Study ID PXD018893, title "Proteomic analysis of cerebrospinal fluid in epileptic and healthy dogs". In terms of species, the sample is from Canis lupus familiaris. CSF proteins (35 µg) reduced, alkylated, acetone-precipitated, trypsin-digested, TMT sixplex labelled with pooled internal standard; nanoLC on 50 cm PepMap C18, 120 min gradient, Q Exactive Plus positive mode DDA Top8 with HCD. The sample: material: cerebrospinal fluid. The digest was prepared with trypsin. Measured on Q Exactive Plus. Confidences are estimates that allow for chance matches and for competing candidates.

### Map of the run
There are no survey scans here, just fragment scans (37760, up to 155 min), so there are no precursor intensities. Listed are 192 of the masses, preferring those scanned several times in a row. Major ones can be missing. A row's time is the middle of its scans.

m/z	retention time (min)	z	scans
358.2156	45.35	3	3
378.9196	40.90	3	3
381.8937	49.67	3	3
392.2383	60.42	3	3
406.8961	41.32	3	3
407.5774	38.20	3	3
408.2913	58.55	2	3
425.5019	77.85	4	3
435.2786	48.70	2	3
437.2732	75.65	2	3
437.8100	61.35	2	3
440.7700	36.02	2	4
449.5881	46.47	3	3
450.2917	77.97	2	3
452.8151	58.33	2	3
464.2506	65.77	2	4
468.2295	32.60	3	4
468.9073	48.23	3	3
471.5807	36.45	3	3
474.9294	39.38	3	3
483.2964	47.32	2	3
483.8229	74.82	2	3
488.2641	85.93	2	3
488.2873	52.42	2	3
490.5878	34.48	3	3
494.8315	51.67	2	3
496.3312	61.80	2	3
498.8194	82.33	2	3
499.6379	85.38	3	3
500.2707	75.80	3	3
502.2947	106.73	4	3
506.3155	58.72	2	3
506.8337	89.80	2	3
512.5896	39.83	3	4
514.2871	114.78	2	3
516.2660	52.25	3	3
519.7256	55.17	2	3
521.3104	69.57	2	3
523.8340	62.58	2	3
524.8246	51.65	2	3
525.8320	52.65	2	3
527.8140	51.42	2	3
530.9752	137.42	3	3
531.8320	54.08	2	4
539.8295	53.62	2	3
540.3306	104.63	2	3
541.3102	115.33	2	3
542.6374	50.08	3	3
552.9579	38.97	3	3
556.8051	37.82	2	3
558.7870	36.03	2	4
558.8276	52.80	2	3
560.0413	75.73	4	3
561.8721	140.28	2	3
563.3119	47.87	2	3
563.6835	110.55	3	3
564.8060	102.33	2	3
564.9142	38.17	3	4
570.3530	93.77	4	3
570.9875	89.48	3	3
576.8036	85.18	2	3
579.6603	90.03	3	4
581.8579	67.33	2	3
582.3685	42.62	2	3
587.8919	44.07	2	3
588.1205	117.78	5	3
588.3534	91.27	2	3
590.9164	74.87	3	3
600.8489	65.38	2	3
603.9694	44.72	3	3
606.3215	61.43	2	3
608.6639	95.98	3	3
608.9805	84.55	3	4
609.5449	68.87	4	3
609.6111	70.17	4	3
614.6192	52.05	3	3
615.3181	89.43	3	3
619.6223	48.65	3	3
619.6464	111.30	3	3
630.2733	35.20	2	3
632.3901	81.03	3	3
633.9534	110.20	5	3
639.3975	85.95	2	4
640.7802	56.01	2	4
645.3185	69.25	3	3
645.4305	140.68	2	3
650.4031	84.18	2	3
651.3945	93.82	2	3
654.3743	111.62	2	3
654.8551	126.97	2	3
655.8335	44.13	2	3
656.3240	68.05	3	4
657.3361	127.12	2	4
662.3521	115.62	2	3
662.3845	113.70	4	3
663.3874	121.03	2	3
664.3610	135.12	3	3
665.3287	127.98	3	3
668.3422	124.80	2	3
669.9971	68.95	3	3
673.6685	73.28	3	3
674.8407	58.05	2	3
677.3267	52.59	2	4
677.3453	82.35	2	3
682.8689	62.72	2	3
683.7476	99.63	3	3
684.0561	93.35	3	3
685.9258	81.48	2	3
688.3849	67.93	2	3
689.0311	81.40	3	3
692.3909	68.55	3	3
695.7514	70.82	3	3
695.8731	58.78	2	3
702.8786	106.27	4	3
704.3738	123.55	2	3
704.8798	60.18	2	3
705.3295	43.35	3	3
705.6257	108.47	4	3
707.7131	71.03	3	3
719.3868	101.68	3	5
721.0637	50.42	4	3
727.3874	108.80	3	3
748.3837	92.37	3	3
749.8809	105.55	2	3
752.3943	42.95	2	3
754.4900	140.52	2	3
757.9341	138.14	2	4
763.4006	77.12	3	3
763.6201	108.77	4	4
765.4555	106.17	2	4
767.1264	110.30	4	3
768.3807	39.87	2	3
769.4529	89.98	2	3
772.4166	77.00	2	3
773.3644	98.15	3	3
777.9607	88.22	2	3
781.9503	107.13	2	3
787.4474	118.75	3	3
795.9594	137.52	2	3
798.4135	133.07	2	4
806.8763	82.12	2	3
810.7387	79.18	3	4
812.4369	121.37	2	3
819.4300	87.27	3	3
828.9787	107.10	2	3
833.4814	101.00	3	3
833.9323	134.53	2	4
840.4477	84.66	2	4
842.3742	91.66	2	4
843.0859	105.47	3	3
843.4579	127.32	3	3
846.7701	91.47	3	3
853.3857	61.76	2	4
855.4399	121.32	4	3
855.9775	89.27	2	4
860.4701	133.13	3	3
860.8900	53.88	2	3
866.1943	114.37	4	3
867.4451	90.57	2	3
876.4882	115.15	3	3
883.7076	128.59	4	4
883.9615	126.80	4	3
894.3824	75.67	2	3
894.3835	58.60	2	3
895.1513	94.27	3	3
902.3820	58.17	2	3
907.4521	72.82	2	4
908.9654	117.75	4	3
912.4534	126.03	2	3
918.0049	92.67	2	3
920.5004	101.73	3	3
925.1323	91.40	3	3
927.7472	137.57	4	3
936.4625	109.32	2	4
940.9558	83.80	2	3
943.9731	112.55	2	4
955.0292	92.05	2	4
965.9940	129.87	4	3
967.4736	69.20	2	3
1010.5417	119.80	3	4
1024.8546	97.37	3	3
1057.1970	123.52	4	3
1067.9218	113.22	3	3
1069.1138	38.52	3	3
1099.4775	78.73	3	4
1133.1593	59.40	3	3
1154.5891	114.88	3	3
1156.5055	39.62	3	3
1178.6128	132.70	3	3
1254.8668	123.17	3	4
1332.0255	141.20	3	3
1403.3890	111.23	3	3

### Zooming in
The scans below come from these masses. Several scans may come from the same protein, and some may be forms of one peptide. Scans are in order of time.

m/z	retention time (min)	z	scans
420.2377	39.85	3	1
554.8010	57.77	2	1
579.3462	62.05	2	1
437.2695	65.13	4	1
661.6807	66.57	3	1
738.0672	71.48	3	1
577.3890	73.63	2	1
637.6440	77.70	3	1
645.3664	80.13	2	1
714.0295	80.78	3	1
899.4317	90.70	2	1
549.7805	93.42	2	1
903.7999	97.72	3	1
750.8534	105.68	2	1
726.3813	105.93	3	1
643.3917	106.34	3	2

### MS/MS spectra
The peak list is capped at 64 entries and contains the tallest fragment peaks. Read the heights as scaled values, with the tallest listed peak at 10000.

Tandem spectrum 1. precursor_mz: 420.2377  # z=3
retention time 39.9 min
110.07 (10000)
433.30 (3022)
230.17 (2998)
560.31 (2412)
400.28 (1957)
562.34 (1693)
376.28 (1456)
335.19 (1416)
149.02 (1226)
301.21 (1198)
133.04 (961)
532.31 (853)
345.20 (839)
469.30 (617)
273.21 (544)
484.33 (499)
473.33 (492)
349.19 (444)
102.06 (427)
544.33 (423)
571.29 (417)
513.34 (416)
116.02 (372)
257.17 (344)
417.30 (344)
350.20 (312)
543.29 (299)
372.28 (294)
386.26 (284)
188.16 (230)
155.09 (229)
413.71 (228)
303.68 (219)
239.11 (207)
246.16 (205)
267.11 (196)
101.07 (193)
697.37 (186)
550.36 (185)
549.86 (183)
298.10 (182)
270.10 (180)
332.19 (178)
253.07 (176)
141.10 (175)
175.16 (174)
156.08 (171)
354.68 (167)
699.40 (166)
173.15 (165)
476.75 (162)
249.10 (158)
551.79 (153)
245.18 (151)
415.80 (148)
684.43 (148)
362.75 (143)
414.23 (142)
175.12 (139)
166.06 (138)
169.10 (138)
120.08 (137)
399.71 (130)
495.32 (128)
Ion assignments: Imm-E (102.06); Imm-H (110.07); Imm-C(cam) (133.04); cleaved tag (230.17); int. HE-CO (239.11); int. HE-H2O (249.10); int. HE (267.11); int. C(cam)H-CO (270.10); a1 (273.21); int. C(cam)H (298.10); b1 (301.21); b4(2+) (349.19); y4(2+) (350.20); a2 (372.28); y1 (376.28); b2 (400.28); b5(2+) (413.71); prec-H2O(3+) (414.23); y2 (433.30); a3 (532.31); y3-H2O (544.33); b3 (560.31); y3 (562.34); b4 (697.37); y4 (699.40)
Sequence: (tmt)-AVC(cam)HEGK(tmt) (prob. 99%)
Source protein: Complement factor H (CFH, A0A8C0S2A6)

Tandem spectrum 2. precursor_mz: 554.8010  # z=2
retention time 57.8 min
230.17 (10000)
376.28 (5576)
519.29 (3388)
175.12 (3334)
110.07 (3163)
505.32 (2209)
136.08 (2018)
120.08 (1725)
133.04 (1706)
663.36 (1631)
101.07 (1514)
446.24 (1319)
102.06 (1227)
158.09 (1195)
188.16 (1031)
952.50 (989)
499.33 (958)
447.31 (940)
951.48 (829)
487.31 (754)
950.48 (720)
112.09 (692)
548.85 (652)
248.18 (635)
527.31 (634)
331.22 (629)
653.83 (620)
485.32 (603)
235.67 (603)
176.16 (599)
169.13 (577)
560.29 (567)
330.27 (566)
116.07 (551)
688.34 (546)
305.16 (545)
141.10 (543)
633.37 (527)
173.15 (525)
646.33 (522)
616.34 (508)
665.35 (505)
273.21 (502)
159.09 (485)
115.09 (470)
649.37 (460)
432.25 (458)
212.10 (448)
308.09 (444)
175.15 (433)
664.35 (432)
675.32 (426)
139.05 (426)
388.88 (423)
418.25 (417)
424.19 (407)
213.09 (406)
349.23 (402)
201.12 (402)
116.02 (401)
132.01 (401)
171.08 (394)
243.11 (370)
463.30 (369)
Ion assignments: Imm-Q (101.07); Imm-R-NH3 (112.09); Imm-F (120.08); y1-NH3 (158.09); y1 (175.12); cleaved tag (230.17); y2-NH3 (305.16); b1 (331.22); a2 (418.25); b2 (446.24); b3 (560.29); y5-NH3 (646.33); y5 (663.36); b4 (688.34)
Sequence: (tmt)-TN(deam)NQVFR (prob. 98%)
Source protein: Complement factor H (CFH, A0A8C0S2A6)

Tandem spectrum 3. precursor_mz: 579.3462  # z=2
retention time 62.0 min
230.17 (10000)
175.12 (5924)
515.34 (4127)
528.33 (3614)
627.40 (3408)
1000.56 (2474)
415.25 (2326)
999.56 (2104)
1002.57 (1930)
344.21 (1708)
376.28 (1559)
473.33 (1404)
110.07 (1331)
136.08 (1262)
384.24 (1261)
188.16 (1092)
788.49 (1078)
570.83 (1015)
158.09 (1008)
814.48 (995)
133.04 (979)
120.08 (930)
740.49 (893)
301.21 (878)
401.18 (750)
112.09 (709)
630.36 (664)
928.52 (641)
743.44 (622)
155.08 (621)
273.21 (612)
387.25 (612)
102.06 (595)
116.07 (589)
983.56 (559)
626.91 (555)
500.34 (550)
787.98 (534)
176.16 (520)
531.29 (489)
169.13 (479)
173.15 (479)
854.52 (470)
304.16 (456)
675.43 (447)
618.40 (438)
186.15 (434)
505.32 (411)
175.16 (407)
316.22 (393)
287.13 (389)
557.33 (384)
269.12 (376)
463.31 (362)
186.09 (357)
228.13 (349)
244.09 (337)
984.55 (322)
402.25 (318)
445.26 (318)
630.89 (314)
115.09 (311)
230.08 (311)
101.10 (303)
Ion assignments: Imm-E (102.06); Imm-R-NH3 (112.09); y1-NH3 (158.09); y1 (175.12); cleaved tag (230.17); y2-NH3 (287.13); y2 (304.16); a1 (316.22); b1 (344.21); a2 (387.25); y3-NH3 (401.18); b2 (415.25); a3 (500.34); b3 (528.33); y4 (531.29); prec-NH3(2+) (570.83); b4 (627.40); y5 (630.36); b5 (740.49); y6 (743.44); y7 (814.48); b6 (854.52); b7 (983.56)
Sequence: (tmt)-NAIVLNER (prob. 99%)
Source protein: Complement factor H (CFH, A0A8C0S2A6)

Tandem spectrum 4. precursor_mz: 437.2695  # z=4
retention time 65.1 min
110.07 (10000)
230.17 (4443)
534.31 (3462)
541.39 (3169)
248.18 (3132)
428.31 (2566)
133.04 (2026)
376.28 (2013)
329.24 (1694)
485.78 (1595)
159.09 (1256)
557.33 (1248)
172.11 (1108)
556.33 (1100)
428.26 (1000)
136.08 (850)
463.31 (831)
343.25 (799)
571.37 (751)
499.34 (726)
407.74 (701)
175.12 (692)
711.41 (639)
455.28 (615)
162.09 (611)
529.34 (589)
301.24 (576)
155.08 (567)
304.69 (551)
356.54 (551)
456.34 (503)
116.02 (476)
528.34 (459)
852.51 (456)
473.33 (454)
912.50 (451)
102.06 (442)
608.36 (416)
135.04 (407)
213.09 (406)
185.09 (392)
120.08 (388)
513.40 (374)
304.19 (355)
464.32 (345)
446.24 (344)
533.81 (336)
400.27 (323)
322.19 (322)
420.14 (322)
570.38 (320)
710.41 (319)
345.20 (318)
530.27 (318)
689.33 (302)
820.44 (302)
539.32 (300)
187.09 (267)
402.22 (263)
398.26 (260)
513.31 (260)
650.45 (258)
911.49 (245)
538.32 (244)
Ion assignments: Imm-W (159.09); cleaved tag (230.17); b1 (345.20); y1 (376.28); b2 (402.22); y4(2+) (464.32); y2 (473.33); b3 (530.27); y3 (570.38)
Sequence: (tmt)-N(deam)GQWTK(tmt)PPK(tmt) at M+2 (prob. 30%); alternatively other (prob. 70%)
Source protein: Complement factor H (CFH, A0A8C0S2A6), if the peptide is right

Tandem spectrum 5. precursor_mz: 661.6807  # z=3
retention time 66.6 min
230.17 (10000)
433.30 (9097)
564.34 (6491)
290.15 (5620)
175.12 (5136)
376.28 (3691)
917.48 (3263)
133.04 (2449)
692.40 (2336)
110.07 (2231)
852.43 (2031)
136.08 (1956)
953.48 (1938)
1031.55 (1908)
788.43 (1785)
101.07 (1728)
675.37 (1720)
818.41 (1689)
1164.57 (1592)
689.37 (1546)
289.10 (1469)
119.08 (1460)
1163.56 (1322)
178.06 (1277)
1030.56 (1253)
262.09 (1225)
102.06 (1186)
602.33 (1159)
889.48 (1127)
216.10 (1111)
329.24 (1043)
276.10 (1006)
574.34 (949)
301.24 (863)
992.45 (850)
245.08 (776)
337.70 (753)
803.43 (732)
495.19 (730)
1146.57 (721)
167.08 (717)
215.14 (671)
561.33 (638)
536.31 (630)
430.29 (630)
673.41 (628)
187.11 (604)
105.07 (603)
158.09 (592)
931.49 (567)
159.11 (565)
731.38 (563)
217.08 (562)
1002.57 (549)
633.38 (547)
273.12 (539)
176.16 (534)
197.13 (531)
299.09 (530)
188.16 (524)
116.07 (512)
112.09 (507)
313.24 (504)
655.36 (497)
Ion assignments: Imm-Q (101.07); Imm-E (102.06); Imm-C(cam) (133.04); a2 (159.11); b2 (187.11); cleaved tag (230.17); y1 (376.28); y2 (433.30); y3 (564.34); int. SEK(tmt) (574.34); int. EK(tmt)D (602.33); b4 (673.41); y4-NH3 (675.37); int. SEK(tmt)D (689.37); y4 (692.40); int. EK(tmt)DE (731.38); b5 (788.43); y5 (852.43); a6 (889.48); b6 (917.48); y6 (953.48); b7 (1030.56)
Sequence: VSEK(tmt)DEITC(cam)QMGK(tmt) (prob. 99%)
Source protein: Complement factor H (CFH, A0A8C0S2A6)

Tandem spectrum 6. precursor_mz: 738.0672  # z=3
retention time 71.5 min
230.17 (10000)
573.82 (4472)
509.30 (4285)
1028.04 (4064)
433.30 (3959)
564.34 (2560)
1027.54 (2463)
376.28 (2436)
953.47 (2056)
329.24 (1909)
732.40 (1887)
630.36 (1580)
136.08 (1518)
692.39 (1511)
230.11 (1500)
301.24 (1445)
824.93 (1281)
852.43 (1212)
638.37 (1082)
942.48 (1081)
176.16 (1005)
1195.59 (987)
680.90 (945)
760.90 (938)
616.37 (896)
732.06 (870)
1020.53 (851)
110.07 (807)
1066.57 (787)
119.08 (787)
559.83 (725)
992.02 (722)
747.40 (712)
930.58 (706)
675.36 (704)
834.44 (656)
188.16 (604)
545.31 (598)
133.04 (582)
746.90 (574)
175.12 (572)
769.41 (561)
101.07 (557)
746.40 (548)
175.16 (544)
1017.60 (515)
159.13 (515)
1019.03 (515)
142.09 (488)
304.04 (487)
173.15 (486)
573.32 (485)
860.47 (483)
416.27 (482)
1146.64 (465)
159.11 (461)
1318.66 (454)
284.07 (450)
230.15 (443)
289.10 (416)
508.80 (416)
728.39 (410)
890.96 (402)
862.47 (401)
Compared with scan 5, the neutral mass is about 229.16 Da heavier. The peaks in common include scan 5's y1, y2, y3, y4, y5 and y6. Shifted by that mass: that scan's b2 to 416.27, b5 to 1017.60, b6 to 1146.64.
Ion assignments: Imm-Q (101.07); Imm-C(cam) (133.04); cleaved tag (230.17); int. C(cam)Q (289.10); a1 (301.24); b1 (329.24); y1 (376.28); b2 (416.27); y2 (433.30); b5(2+) (509.30); b3 (545.31); y3 (564.34); b6(2+) (573.82); b7(2+) (630.36); b8(2+) (680.90); y4 (692.39); prec-H2O(3+) (732.06); prec-NH3(3+) (732.40); b9(2+) (760.90); b10(2+) (824.93); y10(2+) (834.44); y5 (852.43); y12(2+) (942.48); y6 (953.47); b5 (1017.60); y7 (1066.57); b6 (1146.64); y8 (1195.59)
Sequence: (tmt)-VSEK(tmt)DEITC(cam)QMGK(tmt) (prob. 99%)
Source protein: Complement factor H (CFH, A0A8C0S2A6)

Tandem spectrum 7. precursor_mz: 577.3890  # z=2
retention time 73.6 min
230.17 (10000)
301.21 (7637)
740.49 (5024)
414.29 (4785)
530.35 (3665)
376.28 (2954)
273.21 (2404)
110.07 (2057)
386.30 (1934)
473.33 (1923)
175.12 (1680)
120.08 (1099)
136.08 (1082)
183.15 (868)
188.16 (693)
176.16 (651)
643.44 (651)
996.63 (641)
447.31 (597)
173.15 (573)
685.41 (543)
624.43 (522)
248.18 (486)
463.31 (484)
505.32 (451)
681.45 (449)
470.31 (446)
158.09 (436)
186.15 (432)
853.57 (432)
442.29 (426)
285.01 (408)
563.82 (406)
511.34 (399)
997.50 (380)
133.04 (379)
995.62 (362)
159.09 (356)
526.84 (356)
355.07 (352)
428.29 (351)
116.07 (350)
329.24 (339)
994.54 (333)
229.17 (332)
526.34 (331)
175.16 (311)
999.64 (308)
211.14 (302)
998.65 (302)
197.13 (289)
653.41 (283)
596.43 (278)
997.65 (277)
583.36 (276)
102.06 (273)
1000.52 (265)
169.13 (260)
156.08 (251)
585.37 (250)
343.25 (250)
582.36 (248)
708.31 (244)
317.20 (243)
Ion assignments: int. IP-CO (183.15); int. IP (211.14); cleaved tag (230.17); a1 (273.21); b1 (301.21); y1 (376.28); a2 (386.30); b2 (414.29); y2 (473.33); b3 (511.34); y3 (530.35); a4 (596.43); b4 (624.43); y4 (643.44); b5 (681.45); y5 (740.49); y6 (853.57)
Sequence: (tmt)-AIPIGPK(tmt) (prob. 99%)
Source protein: Complement factor H (CFH, A0A8C0S2A6)

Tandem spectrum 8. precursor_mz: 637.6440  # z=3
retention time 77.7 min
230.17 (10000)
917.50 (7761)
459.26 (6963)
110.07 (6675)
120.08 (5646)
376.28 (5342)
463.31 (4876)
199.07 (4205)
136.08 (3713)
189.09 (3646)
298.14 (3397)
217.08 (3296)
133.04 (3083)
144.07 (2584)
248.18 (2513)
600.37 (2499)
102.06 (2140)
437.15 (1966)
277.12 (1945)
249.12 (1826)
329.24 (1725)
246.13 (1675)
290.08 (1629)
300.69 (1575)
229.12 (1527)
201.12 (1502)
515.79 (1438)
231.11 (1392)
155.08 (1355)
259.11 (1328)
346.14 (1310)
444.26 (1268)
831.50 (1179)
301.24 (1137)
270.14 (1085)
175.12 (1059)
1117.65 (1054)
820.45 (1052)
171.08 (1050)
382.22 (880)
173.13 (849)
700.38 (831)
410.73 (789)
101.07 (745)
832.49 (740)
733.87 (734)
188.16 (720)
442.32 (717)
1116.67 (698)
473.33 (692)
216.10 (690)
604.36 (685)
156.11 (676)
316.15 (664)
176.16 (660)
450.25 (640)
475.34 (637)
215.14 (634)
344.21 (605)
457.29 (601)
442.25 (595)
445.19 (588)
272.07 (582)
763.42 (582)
Ion assignments: Imm-E (102.06); Imm-H (110.07); Imm-F (120.08); Imm-C(cam) (133.04); Imm-Y (136.08); int. PG (155.08); int. TV-CO (173.13); a2 (189.09); b2-H2O (199.07); int. TV (201.12); b2 (217.08); int. VE (229.12); cleaved tag (230.17); int. EF-CO (249.12); int. EF-H2O (259.11); int. EC(cam)-H2O (272.07); int. EF (277.12); int. EC(cam) (290.08); b3-H2O (298.14); y3(2+) (300.69); b3 (316.15); y1 (376.28); y4(2+) (382.22); y5(2+) (410.73); int. FEC(cam) (437.15); b4 (445.19); y6-H2O(2+) (450.25); y6(2+) (459.26); y2 (463.31); y7(2+) (515.79); y3 (600.37); y10(2+) (733.87); y4 (763.42); y5 (820.45); y6 (917.50)
Sequence: DTVEFEC(cam)IPGYHSK(tmt) (prob. 99%)
Source protein: Complement factor H (CFH, A0A8C0S2A6)

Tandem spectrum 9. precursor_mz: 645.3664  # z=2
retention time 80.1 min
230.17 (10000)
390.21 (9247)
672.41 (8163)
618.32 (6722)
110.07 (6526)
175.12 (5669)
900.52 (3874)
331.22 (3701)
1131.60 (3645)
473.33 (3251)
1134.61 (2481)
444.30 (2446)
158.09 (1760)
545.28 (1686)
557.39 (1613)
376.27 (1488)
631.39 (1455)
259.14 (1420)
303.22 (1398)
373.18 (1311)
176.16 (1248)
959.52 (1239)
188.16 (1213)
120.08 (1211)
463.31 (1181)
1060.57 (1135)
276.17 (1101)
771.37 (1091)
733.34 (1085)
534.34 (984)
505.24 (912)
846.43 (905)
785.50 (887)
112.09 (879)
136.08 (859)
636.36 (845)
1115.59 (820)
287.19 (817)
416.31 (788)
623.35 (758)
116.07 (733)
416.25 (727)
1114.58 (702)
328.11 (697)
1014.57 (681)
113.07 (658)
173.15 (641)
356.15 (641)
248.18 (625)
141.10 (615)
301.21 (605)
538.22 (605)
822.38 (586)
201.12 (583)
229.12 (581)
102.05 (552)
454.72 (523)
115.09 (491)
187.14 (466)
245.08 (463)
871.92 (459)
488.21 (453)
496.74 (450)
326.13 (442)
Ion assignments: Imm-R-NH3 (112.09); y1-NH3 (158.09); y1 (175.12); int. LD-CO (201.12); int. LD (229.12); cleaved tag (230.17); y2-NH3 (259.14); y2 (276.17); a1 (303.22); b1 (331.22); y3-NH3 (373.18); y3 (390.21); a2 (416.31); b2 (444.30); y4-NH3 (488.21); y4 (505.24); b3 (557.39); y5 (618.32); prec-H2O(2+) (636.36); b4 (672.41); y6 (733.34); b5 (785.50); y7 (846.43); b6 (900.52); y8 (959.52); b7 (1014.57)
Sequence: (tmt)-TLLDIDNTR (prob. 95%)
Source protein: Keratin, type I cytoskeletal 9 (KRT9, P35527, Homo sapiens) (or a close relative), a common contaminant

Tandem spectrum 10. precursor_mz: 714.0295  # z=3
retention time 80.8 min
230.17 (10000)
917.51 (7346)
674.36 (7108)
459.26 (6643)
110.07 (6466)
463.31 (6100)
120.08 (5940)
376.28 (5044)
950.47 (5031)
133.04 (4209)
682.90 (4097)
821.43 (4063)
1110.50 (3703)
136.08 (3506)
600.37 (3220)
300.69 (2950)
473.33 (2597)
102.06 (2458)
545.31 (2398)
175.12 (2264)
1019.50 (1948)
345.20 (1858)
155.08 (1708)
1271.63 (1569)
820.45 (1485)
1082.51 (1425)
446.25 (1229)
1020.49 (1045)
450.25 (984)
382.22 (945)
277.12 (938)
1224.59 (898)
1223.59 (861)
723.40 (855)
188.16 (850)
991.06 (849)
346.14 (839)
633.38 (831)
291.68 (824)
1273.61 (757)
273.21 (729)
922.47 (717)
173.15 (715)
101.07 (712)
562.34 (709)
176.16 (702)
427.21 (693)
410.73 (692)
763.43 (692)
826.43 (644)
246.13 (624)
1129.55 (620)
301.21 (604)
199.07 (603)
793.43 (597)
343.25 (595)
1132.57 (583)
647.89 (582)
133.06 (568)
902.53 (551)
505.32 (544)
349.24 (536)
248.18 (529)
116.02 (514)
Against scan 8, the neutral mass is about 229.16 Da heavier. Shared peaks include scan 8's y3, y3(2+), y4, y4(2+), y5, y5(2+), y6 and y6(2+). Moved by the same mass: that scan's b2 to 446.25, b3 to 545.31, b4 to 674.36.
Ion assignments: Imm-E (102.06); Imm-H (110.07); Imm-F (120.08); Imm-C(cam) (133.04); Imm-Y (136.08); int. PG (155.08); cleaved tag (230.17); int. EF (277.12); y3-H2O(2+) (291.68); y3(2+) (300.69); b1 (345.20); y1 (376.28); y4(2+) (382.22); y5(2+) (410.73); b2 (446.25); y6-H2O(2+) (450.25); y6(2+) (459.26); y2 (463.31); b3 (545.31); y3 (600.37); b4 (674.36); y4 (763.43); a5 (793.43); y5 (820.45); b5 (821.43); y6 (917.51); a6 (922.47); b6 (950.47); a7 (1082.51); b7 (1110.50); b8 (1223.59); b8+i (1224.59)
Sequence: (tmt)-DTVEFEC(cam)IPGYHSK(tmt) (prob. 99%)
Source protein: Complement factor H (CFH, A0A8C0S2A6)

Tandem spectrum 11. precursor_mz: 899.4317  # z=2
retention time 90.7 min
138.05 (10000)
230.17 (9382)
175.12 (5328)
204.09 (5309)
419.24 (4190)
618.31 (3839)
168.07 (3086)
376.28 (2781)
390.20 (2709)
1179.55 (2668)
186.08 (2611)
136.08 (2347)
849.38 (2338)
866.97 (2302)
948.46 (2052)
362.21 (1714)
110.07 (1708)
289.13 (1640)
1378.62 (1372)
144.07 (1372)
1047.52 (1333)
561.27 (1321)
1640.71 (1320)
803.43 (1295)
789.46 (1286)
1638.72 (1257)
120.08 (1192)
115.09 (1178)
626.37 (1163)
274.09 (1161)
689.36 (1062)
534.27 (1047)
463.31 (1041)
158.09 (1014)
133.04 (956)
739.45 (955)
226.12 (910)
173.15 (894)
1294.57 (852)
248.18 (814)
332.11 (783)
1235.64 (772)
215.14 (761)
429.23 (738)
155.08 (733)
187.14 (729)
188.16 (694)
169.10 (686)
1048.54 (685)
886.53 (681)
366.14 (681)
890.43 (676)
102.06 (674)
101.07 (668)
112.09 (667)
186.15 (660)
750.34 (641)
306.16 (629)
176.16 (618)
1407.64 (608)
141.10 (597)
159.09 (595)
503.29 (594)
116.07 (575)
Ion assignments: Imm-E (102.06); Imm-R-NH3 (112.09); Imm-C(cam) (133.04); y1-NH3 (158.09); y1 (175.12); cleaved tag (230.17); y2-NH3 (289.13); y2 (306.16); int. SED (332.11); a1 (362.21); b1 (390.20); y3 (419.24); b2 (503.29); y4 (534.27); b3 (618.31); b4 (689.36); y6 (750.34); b5 (849.38); prec-NH3(2+) (890.43); b6 (948.46); b7 (1047.52); y10 (1179.55); y11 (1294.57); b10 (1378.62); y12 (1407.64)
Sequence: (tmt)-C(cam)LDAC(cam)VVSEDIMR at M+1 (prob. 99%)
Source protein: Complement factor H (CFH, A0A8C0S2A6)

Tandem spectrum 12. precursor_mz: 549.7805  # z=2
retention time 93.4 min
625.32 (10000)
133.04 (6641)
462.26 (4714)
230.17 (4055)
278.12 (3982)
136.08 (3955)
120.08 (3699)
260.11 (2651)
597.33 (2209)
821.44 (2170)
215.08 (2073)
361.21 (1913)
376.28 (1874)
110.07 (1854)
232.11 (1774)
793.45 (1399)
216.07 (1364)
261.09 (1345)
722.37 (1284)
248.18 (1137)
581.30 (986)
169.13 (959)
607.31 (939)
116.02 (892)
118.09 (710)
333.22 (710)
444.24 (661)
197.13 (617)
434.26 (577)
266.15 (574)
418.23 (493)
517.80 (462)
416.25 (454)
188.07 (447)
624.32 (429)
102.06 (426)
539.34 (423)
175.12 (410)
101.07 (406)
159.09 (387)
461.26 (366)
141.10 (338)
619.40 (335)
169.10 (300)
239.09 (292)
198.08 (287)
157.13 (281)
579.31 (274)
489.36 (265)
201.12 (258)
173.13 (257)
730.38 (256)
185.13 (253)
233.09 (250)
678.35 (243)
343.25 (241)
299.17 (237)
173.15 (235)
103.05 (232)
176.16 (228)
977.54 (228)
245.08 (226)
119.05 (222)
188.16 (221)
Ion assignments: y1 (118.09); Imm-C(cam) (133.04); Imm-Y (136.08); int. PV-CO (169.13); int. PV (197.13); cleaved tag (230.17); y2-H2O (260.11); y2 (278.12); a1 (333.22); b1 (361.21); a2 (434.26); b2-H2O (444.24); b2 (462.26); a3 (597.33); b3-H2O (607.31); b3 (625.32); b4 (722.37); a5 (793.45); b5 (821.44)
Sequence: (tmt)-MTYPVC(cam)V (prob. 98%)
Source protein: Complement factor H (CFH, A0A8C0S2A6)

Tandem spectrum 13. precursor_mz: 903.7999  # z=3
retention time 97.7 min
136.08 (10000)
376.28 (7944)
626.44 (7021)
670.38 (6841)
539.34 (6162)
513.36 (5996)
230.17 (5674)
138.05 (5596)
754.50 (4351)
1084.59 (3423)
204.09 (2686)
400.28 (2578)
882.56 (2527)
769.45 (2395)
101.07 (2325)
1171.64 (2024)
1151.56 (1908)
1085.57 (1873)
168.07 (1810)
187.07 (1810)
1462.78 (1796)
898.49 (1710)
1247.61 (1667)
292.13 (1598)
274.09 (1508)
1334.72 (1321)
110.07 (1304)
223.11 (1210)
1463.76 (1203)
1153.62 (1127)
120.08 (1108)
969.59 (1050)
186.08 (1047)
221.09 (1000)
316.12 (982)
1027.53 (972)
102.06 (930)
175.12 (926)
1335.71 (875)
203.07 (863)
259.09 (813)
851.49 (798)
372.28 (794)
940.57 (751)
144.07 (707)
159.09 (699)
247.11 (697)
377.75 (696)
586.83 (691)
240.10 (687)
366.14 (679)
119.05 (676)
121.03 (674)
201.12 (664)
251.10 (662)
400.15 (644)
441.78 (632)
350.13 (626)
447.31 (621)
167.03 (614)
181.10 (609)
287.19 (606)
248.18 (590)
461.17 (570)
Ion assignments: Imm-Q (101.07); Imm-E (102.06); Imm-Y (136.08); int. GE (187.07); int. SD (203.07); int. YG (221.09); int. SY-CO (223.11); cleaved tag (230.17); int. SY (251.10); int. EE (259.09); b1 (287.19); int. YQ (292.13); int. GEE (316.12); int. YGE (350.13); a2 (372.28); y1 (376.28); b2 (400.28); b3 (513.36); y2 (539.34); b4 (626.44); y3 (670.38); b5 (754.50); y4 (769.45); b6 (882.56); y5 (898.49); b7 (969.59); y6 (1027.53); b9 (1171.64); y8 (1247.61); b10 (1334.72); b11 (1462.78)
Sequence: (tmt)-GILIQQSDSYQYGEEVMYK(tmt) (prob. 99%)
Source protein: Complement factor H (CFH, A0A8C0S2A6)

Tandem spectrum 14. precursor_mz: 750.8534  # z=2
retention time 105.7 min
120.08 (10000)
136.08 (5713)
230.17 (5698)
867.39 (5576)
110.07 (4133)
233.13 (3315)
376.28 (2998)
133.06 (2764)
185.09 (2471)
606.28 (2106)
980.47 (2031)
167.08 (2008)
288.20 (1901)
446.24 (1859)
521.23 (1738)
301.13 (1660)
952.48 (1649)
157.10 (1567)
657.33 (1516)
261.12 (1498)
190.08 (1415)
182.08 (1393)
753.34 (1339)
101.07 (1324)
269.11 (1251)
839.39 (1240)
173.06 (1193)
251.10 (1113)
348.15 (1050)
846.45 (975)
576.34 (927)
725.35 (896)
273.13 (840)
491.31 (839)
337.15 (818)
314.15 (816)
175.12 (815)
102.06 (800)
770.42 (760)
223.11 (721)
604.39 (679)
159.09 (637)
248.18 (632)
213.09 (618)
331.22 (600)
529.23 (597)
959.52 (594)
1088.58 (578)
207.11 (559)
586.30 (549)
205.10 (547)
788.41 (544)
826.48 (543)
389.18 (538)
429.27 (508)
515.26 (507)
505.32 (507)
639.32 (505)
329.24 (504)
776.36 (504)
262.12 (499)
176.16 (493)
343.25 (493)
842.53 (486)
Ion assignments: Imm-F (120.08); y1 (133.06); y2-NH3 (173.06); y2 (190.08); cleaved tag (230.17); b1 (331.22); y3 (337.15); int. PSFG (389.18); b2 (446.24); y5 (521.23); b3 (606.28); a4 (725.35); b4 (753.34); a5 (839.39); b5 (867.39); a6 (952.48); b6 (980.47)
Sequence: (tmt)-TDC(cam)FNLPSFGN (prob. 99%)
Source protein: Complement factor H (CFH, A0A8C0S2A6)

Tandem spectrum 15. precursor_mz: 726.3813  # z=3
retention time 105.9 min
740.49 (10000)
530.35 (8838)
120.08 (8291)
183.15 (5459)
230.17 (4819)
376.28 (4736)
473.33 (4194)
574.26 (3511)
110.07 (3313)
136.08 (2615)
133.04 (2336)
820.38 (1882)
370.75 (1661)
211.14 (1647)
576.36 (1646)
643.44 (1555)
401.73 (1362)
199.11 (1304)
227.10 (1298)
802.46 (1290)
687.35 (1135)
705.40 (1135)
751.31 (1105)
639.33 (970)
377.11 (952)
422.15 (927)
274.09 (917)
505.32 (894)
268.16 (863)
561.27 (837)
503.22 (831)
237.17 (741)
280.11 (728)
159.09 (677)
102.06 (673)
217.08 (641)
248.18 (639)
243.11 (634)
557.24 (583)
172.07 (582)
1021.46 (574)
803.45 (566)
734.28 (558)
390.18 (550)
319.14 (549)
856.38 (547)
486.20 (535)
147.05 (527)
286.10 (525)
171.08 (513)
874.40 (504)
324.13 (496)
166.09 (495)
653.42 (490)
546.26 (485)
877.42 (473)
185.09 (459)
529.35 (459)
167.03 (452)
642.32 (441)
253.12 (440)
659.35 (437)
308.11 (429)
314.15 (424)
Relative to scan 7, this peptide measures about 1023.36 Da heavier. The peaks in common include that scan's y1, y2, y3, y4 and y5.
Ion assignments: Imm-F (120.08); Imm-C(cam) (133.04); int. GN (172.07); int. LP-CO (183.15); int. PS (185.09); int. LP (211.14); b2 (217.08); cleaved tag (230.17); y2(2+) (237.17); int. GNA (243.11); int. PIG (268.16); int. C(cam)F-CO (280.11); int. C(cam)F (308.11); int. FGN (319.14); y5(2+) (370.75); y1 (376.28); b3 (377.11); int. FGNA (390.18); int. C(cam)FN (422.15); y2 (473.33); int. PSFGN (503.22); y3 (530.35); int. PSFGNA (574.26); y4 (643.44); y12-NH3(2+) (705.40); b6-NH3 (734.28); y5 (740.49); b6 (751.31)
Sequence: TDC(cam)FNLPSFGNAIPIGPK(tmt) (prob. 90%)
Source protein: Complement factor H (CFH, A0A8C0S2A6)

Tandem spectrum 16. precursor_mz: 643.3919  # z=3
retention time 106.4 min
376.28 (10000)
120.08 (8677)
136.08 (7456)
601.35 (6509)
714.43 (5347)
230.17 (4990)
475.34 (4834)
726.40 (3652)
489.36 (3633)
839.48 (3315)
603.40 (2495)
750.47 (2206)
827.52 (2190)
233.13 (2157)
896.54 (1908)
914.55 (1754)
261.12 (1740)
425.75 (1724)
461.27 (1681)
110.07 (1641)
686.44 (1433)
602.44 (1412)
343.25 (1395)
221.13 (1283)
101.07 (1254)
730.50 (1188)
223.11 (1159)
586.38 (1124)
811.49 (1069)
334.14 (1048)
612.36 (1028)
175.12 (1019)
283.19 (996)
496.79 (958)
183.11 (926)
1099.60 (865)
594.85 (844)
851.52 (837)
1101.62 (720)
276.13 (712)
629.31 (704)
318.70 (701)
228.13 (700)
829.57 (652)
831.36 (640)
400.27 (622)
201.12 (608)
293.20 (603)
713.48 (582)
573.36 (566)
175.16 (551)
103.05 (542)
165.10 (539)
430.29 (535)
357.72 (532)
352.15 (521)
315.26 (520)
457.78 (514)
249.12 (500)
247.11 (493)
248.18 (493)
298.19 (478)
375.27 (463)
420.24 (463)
Ion assignments: Imm-Q (101.07); Imm-Y (136.08); cleaved tag (230.17); a1 (315.26); b1 (343.25); y1 (376.28); b2 (400.27); y2 (489.36); y3 (602.44); b4 (612.36); y4-NH3 (713.48); b5 (726.40); y4 (730.50); a6 (811.49); y5 (829.57); b6 (839.48); b8 (1099.60)
Sequence: (tmt)-IGPDNLPYVQILK(tmt) (prob. 99%)
Source protein: Fibroblast growth factor receptor (FGFR1, A0A8C0YRR1)
Likely co-fragmented peptide: (tmt)-LSGNILSYTFQVK(tmt), 3+, precursor 643.38. Ions: b2 (430.29); y2 (475.34); b4 (601.35); y3 (603.40); b5 (714.43); y4 (750.47); b6 (827.52); y5 (851.52); b7 (914.55); y7 (1101.62)

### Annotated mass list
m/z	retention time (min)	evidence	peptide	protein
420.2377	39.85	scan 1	(tmt)-AVC(cam)HEGK(tmt)	CFH
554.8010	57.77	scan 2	(tmt)-TN(deam)NQVFR	CFH
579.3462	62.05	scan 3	(tmt)-NAIVLNER	CFH
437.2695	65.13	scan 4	(tmt)-N(deam)GQWTK(tmt)PPK(tmt) at M+2 (only a guess)	CFH, if the peptide is right
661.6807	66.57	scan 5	VSEK(tmt)DEITC(cam)QMGK(tmt)	CFH
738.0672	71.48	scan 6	(tmt)-VSEK(tmt)DEITC(cam)QMGK(tmt)	CFH
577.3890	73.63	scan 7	(tmt)-AIPIGPK(tmt)	CFH
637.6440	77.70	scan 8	DTVEFEC(cam)IPGYHSK(tmt)	CFH
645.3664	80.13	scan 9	(tmt)-TLLDIDNTR	KRT9 of Homo sapiens (or a close relative), a contaminant
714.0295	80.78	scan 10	(tmt)-DTVEFEC(cam)IPGYHSK(tmt)	CFH
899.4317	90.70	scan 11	(tmt)-C(cam)LDAC(cam)VVSEDIMR at M+1	CFH
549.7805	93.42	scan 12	(tmt)-MTYPVC(cam)V	CFH
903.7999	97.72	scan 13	(tmt)-GILIQQSDSYQYGEEVMYK(tmt)	CFH
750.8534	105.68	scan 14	(tmt)-TDC(cam)FNLPSFGN	CFH
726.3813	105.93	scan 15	TDC(cam)FNLPSFGNAIPIGPK(tmt)	CFH
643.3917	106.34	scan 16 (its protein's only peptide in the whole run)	(tmt)-IGPDNLPYVQILK(tmt)	FGFR1 (rests on one peptide)

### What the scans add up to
- Scans 1, 2, 3, 5, 6, 7, 8, 10, 11, 12, 13, 14 and 15: 11 peptides of Complement factor H (CFH, A0A8C0S2A6). These scans cover residues 911-923, 945-963, 992-1009, 1061-1068, 1167-1179 and 1199-1233 of its 1233 residues. Scan 4 may belong here too.